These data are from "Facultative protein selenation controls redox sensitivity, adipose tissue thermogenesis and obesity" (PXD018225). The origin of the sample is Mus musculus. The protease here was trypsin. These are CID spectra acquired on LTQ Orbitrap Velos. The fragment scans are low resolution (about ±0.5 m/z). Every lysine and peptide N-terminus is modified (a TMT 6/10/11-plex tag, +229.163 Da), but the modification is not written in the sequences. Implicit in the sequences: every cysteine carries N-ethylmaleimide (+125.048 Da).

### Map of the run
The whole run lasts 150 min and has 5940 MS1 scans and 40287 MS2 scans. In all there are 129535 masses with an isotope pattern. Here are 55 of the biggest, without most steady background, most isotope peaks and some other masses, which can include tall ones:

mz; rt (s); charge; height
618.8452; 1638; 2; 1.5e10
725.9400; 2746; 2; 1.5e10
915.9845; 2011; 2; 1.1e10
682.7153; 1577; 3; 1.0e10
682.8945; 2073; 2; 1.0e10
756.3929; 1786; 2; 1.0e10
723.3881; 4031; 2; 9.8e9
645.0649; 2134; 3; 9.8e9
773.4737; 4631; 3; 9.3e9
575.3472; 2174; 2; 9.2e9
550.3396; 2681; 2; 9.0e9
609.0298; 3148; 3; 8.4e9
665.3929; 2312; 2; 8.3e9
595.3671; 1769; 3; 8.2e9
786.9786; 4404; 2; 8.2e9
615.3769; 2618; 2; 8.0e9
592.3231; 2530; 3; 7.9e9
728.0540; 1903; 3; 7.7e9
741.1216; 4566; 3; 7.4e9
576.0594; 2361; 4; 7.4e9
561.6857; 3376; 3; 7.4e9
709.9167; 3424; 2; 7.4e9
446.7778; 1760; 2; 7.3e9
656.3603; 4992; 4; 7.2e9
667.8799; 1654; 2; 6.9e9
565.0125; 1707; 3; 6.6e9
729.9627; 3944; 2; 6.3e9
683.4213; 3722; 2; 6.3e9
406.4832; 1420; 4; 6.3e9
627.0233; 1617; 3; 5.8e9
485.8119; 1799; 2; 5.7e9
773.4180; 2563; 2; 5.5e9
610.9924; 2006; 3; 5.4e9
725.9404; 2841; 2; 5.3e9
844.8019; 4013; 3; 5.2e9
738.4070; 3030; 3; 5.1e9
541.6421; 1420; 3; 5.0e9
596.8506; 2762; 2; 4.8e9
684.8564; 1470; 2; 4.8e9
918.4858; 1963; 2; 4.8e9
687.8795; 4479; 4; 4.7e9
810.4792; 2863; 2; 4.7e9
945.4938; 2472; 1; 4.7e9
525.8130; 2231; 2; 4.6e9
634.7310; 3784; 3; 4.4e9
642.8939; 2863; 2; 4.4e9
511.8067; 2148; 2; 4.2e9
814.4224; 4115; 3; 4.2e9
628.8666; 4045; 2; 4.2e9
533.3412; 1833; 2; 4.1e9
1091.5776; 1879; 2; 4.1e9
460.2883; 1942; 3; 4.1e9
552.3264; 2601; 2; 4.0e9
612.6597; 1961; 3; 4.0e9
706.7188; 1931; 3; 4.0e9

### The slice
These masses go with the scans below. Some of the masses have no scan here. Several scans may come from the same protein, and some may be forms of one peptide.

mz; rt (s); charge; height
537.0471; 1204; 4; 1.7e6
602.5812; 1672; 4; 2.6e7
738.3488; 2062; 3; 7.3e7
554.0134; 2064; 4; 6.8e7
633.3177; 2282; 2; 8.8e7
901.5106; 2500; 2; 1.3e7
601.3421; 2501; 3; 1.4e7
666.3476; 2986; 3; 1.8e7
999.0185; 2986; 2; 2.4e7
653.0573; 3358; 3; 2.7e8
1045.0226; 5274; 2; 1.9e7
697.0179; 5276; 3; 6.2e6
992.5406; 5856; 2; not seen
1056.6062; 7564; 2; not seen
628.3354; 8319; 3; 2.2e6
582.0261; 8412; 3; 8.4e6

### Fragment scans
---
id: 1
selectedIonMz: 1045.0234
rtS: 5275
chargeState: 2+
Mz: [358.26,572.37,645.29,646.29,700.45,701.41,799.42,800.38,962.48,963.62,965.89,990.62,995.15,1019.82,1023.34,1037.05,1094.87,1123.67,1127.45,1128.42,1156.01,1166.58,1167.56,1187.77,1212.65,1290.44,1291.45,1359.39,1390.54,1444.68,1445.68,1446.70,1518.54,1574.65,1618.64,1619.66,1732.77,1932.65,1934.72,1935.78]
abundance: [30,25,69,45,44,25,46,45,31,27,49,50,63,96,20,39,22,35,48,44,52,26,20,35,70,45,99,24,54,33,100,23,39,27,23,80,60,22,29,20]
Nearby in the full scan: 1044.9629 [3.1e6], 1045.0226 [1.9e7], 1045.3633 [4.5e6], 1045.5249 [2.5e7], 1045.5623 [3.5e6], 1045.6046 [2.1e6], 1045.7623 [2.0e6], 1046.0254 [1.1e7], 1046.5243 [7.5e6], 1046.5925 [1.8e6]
Ions assigned: 645.29 (y4), 1127.45 (y8), 1290.44 (y9 +Y), 1618.64 (y12 +TQV), 358.26 (b1 +Q), 572.37 (b3 +IT), 700.45 (b4 +Q), 799.42 (b5 +V), 962.48 (b6 +Y), 1166.58 (b8 +GF), 1444.68 (b10 +YD), 701.41 (b4 M+1), 1167.56 (b8 M+1)
Proposed peptides:
1. QITQVYGFYDECLR: confident
Protein: Serine/threonine-protein phosphatase 2A catalytic subunit alpha isoform (Ppp2ca, P63330) (or a close relative)

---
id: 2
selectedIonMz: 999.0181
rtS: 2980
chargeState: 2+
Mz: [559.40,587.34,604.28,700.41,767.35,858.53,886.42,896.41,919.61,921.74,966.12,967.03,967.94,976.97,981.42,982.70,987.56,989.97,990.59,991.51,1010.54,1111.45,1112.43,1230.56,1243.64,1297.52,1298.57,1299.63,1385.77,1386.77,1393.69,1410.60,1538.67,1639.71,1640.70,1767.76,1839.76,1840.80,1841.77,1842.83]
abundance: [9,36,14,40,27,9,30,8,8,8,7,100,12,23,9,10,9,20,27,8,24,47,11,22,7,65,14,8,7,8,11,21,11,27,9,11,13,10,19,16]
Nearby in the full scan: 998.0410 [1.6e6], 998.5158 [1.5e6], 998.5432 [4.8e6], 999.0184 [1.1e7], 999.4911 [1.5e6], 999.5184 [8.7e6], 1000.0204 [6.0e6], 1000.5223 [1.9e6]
Ions assigned: 604.28 (y2 +CK), 767.35 (y3 +Y), 896.41 (y4 +E), 1010.54 (y5 +N), 1111.45 (y6 +T), 1297.52 (y7 +W), 1410.60 (y8 +L), 1538.67 (y9 +Q), 1639.71 (y10 +T), 587.34 (b3 +QTQ), 700.41 (b4 +L), 886.42 (b5 +W), 987.56 (b6 +T), 1230.56 (b8 +NE), 1393.69 (b9 +Y), 559.40 (a3), 989.97 (parent-H2O^2+), 1112.43 (y6 M+1), 1298.57 (y7 M+1), 1640.70 (y10 M+1)
Proposed peptides:
1. QTQLWTNEYCK: confident
Protein: Mitochondrial glutathione transporter SLC25A40 (Slc25a40, Q8BGP6)

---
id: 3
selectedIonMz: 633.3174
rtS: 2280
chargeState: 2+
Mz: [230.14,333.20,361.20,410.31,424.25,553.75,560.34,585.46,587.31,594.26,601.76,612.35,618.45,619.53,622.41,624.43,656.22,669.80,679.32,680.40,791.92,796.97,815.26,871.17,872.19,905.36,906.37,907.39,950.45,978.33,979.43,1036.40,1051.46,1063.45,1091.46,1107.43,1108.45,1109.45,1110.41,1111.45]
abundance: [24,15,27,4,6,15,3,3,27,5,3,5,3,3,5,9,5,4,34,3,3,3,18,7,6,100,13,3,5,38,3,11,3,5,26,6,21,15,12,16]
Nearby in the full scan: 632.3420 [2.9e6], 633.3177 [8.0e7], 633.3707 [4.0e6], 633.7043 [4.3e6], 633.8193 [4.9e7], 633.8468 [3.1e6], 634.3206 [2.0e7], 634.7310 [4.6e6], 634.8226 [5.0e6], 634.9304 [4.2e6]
Ions assigned: 679.32 (y4), 905.36 (y6 +PE), 361.20 (b1 +M), 587.31 (b3 +PE), 815.26 (b4 +C), 978.33 (b5 +Y), 1091.46 (b6 +I), 333.20 (a1), 950.45 (a5), 1063.45 (a6), 624.43 (parent-H2O^2+), 680.40 (y4 M+1), 906.37 (y6 M+1), 979.43 (b5 M+1)
Proposed peptides:
1. MPECYIR: probable
Protein: U6 snRNA-associated Sm-like protein LSm4 (Lsm4, Q9QXA5)

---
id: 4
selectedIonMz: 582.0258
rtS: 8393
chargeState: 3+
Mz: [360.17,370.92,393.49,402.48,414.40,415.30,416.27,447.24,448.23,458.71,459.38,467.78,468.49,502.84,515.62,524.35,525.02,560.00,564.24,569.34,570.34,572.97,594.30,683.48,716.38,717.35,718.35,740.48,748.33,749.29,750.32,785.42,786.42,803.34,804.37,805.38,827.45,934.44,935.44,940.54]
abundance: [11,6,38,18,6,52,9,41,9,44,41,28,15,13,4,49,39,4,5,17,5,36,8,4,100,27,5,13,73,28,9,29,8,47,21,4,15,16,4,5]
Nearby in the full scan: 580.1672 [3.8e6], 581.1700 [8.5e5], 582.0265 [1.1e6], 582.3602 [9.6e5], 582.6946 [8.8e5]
Ions assigned: 740.48 (y6), 370.92 (y6^2+), 827.45 (y7 +S), 414.40 (y7^2+), 940.54 (y8 +I), 459.38 (b7^2+), 502.84 (b8^2+ +S), 785.42 (b13^2+)
Proposed peptides:
1. FGAVTVISPLELIR: possible
Protein: Mitochondrial glutathione transporter SLC25A40 (Slc25a40, Q8BGP6), if the peptide is right

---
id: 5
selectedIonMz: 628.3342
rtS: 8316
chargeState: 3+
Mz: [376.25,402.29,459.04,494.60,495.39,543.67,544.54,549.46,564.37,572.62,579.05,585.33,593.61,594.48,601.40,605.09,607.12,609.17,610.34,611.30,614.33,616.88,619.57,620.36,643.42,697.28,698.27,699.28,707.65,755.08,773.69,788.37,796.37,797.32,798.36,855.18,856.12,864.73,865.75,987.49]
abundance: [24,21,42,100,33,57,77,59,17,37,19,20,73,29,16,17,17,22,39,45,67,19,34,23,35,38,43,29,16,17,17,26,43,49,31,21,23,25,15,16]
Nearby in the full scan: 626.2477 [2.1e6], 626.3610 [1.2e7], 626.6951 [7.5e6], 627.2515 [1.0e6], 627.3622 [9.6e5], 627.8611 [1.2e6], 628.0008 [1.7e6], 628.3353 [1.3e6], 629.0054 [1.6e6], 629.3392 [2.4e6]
Ions assigned: 697.28 (y4), 796.37 (y5 +V), 459.04 (b6^2+), 987.49 (b7 +A), 494.60 (b7^2+), 593.61 (b9^2+ +VV), 707.65 (b10^2+ +C), 402.29 (a2), 543.67 (b8^2+ or b3)
Proposed peptides:
1. SILPFEAVVCMYR isolated at M+1: likely
Protein: Retinol dehydrogenase 10 (Rdh10, Q8VCH7), if the peptide is right

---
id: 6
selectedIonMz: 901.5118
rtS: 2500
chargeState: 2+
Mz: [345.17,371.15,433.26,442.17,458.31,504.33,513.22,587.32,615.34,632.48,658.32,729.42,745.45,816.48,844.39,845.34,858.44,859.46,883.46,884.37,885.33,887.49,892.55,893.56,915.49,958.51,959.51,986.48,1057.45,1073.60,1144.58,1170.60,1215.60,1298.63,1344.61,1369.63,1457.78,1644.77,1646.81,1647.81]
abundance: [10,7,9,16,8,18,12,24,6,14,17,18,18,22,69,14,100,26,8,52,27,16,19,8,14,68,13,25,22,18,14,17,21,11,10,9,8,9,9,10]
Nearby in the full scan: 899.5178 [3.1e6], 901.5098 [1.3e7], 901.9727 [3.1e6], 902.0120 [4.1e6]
Ions assigned: 433.26 (y2 +GK), 504.33 (y3 +A), 632.48 (y4 +Q), 745.45 (y5 +L), 816.48 (y6 +A), 887.49 (y7 +A), 958.51 (y8 +A), 1073.60 (y9 +D), 1144.58 (y10 +A), 1215.60 (y11 +A), 1344.61 (y12 +E), 1457.78 (y13 +L), 345.17 (b1 +D), 458.31 (b2 +L), 587.32 (b3 +E), 658.32 (b4 +A), 729.42 (b5 +A), 844.39 (b6 +D), 915.49 (b7 +A), 986.48 (b8 +A), 1057.45 (b9 +A), 1170.60 (b10 +L), 1298.63 (b11 +Q), 1369.63 (b12 +A), 615.34 (y4-NH3), 892.55 (parent-H2O^2+), 845.34 (b6 M+1), 959.51 (y8 M+1)
Proposed peptides:
1. DLEAADAAALQAGK: confident
Protein: Retinol dehydrogenase 10 (Rdh10, Q8VCH7)

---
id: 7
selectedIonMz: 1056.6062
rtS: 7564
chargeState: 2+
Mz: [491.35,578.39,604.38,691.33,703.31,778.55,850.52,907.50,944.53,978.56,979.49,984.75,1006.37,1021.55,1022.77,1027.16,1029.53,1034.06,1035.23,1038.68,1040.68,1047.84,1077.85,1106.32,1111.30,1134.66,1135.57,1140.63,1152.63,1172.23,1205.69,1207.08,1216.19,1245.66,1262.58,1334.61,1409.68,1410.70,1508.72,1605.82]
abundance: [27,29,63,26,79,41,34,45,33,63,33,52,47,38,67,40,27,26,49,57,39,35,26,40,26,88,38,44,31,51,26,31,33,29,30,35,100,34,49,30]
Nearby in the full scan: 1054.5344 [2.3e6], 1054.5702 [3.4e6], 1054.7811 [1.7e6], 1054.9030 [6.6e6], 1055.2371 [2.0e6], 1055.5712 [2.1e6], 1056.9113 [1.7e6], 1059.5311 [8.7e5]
Ions assigned: 578.39 (y3 +AMK), 691.33 (y4 +I), 778.55 (y5 +S), 907.50 (y6 +E), 1006.37 (y7 +V), 1077.85 (y8 +A), 1134.66 (y9 +G), 1262.58 (y10 +Q), 1409.68 (y11 +F), 1508.72 (y12 +V), 491.35 (b2 +NF), 604.38 (b3 +L), 703.31 (b4 +V), 850.52 (b5 +F), 978.56 (b6 +Q), 1205.69 (b9 +GAV), 1334.61 (b10 +E), 1605.82 (b13 +SIA), 1245.66 (y10-NH3), 1047.84 (parent-H2O^2+), 979.49 (b6 M+1), 1135.57 (y9 M+1), 1410.70 (y11 M+1)
Proposed peptides:
1. NFLVFQGAVESIAMK: confident
Protein: Structural maintenance of chromosomes protein 1A (Smc1a, Q9CU62)

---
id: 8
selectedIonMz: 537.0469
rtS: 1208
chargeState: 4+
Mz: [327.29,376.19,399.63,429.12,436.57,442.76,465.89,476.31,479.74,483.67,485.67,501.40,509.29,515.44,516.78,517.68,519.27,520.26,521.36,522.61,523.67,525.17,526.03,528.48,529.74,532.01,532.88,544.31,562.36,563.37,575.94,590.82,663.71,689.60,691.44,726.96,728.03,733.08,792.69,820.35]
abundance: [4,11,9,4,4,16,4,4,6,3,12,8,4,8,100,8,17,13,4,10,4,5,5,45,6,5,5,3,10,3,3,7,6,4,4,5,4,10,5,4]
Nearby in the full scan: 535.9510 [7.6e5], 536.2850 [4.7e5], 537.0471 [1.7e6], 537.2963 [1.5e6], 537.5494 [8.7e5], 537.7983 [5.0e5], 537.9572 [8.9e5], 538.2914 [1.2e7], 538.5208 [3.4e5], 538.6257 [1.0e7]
Ions assigned: 376.19 (y1 +K), 562.36 (y2 +W), 691.44 (y3 +E), 820.35 (y4 +E), 689.60 (y7^2+ +KAE), 733.08 (y8^2+ +S), 429.12 (b2 +AQ), 399.63 (b7^3+), 442.76 (b8^3+ +E), 485.67 (b9^3+ +E)
Proposed peptides:
1. AQDHSKAEEEWK: confident
Protein: Nuclear mitotic apparatus protein 1 (Numa1, E9Q7G0)

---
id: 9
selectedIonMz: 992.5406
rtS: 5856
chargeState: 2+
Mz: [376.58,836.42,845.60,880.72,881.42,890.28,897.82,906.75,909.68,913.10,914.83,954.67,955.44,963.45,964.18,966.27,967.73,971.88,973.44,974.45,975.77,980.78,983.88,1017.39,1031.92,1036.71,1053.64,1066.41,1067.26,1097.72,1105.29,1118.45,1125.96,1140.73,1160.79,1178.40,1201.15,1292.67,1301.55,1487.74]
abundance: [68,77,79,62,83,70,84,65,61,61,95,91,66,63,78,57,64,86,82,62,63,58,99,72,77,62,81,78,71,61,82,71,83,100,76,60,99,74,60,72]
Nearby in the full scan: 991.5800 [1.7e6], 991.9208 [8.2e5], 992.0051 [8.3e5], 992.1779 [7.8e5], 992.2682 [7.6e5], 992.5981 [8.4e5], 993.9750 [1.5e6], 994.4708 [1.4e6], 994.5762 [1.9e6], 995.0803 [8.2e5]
Ions assigned: none
Proposed peptides: unknown

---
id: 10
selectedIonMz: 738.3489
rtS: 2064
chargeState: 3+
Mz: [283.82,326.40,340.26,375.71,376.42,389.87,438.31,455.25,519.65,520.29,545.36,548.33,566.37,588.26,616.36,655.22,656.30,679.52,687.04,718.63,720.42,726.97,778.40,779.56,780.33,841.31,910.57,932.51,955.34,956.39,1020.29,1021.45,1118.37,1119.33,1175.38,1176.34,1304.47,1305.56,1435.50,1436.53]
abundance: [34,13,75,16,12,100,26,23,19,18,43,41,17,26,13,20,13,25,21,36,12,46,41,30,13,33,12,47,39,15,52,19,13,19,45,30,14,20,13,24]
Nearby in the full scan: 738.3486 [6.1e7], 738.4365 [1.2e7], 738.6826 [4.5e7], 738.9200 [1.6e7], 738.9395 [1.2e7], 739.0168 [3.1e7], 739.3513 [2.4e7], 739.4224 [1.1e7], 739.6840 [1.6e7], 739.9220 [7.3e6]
Ions assigned: 655.22 (y4), 841.31 (y5 +W), 955.34 (y6 +N), 1118.37 (y7 +Y), 1175.38 (y8 +G), 588.26 (y8^2+), 1304.47 (y9 +E), 1435.50 (y10 +M), 718.63 (y10^2+), 438.31 (b2 +AH), 566.37 (b3 +Q), 283.82 (b3^2+), 679.52 (b4 +L), 340.26 (b4^2+), 778.40 (b5 +V), 389.87 (b5^2+), 455.25 (b6^2+ +M), 519.65 (b7^2+ +E), 548.33 (b8^2+ +G), 687.04 (b10^2+ +YN), 1020.29 (b14^2+), 956.39 (y6 M+1), 1176.34 (y8 M+1)
Proposed peptides:
1. AHQLVMEGYNWCHDR: confident
Protein: Serine/threonine-protein phosphatase 2A catalytic subunit alpha isoform (Ppp2ca, P63330) (or a close relative)

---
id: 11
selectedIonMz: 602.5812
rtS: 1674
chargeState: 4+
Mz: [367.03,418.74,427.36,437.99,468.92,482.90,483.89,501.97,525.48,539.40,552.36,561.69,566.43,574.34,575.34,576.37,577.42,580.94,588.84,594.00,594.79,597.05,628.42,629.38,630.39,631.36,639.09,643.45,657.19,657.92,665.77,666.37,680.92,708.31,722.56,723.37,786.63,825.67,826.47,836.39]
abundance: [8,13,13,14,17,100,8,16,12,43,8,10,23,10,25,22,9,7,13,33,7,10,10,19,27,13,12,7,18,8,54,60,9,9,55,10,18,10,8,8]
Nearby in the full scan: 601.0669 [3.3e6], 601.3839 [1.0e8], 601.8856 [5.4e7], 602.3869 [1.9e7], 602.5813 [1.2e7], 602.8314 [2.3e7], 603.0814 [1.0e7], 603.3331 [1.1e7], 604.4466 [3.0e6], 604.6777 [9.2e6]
Ions assigned: 437.99 (y6^2+), 501.97 (y7^2+ +Q), 566.43 (y8^2+ +E), 665.77 (y10^2+ +QA), 722.56 (y11^2+ +L), 786.63 (y12^2+ +Q), 708.31 (b3 +HLC), 836.39 (b4 +Q), 418.74 (b4^2+), 482.90 (b5^2+ +Q), 539.40 (b6^2+ +L), 639.09 (b8^2+ +QA)
Proposed peptides:
1. HLCQQLQAEQAAAEKR: confident
Protein: Nuclear mitotic apparatus protein 1 (Numa1, E9Q7G0)

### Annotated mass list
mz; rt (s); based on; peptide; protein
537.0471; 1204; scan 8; AQDHSKAEEEWK; Numa1
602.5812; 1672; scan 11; HLCQQLQAEQAAAEKR; Numa1
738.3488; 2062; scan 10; AHQLVMEGYNWCHDR; Ppp2ca (or a close relative)
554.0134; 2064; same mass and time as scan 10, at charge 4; AHQLVMEGYNWCHDR; Ppp2ca (or a close relative)
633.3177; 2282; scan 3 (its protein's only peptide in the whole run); MPECYIR; Lsm4 (rests on one peptide)
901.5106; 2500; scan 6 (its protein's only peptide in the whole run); DLEAADAAALQAGK; Rdh10 (rests on one peptide)
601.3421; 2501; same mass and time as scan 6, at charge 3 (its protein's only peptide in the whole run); DLEAADAAALQAGK; Rdh10 (rests on one peptide)
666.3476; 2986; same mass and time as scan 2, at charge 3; QTQLWTNEYCK; Slc25a40
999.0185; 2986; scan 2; QTQLWTNEYCK; Slc25a40
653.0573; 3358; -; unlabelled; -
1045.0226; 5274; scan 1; QITQVYGFYDECLR; Ppp2ca (or a close relative)
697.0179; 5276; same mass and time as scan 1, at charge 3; QITQVYGFYDECLR; Ppp2ca (or a close relative)
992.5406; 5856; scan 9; unlabelled; -
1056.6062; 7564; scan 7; NFLVFQGAVESIAMK; Smc1a
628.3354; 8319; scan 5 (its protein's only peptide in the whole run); SILPFEAVVCMYR isolated at M+1 (uncertain); Rdh10, if the peptide is right (rests on one peptide)
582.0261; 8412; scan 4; FGAVTVISPLELIR (uncertain); Slc25a40, if the peptide is right

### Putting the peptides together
- Scans 1 and 10: 2 peptides of Serine/threonine-protein phosphatase 2A catalytic subunit alpha isoform (Ppp2ca, P63330). These scans cover residues 122-135 and 240-254 of its 309 residues. Each could also come from a close relative.
- Scans 8 and 11: 2 peptides of Nuclear mitotic apparatus protein 1 (Numa1, E9Q7G0). These scans cover residues 1195-1206 and 1361-1376 of its 2094 residues.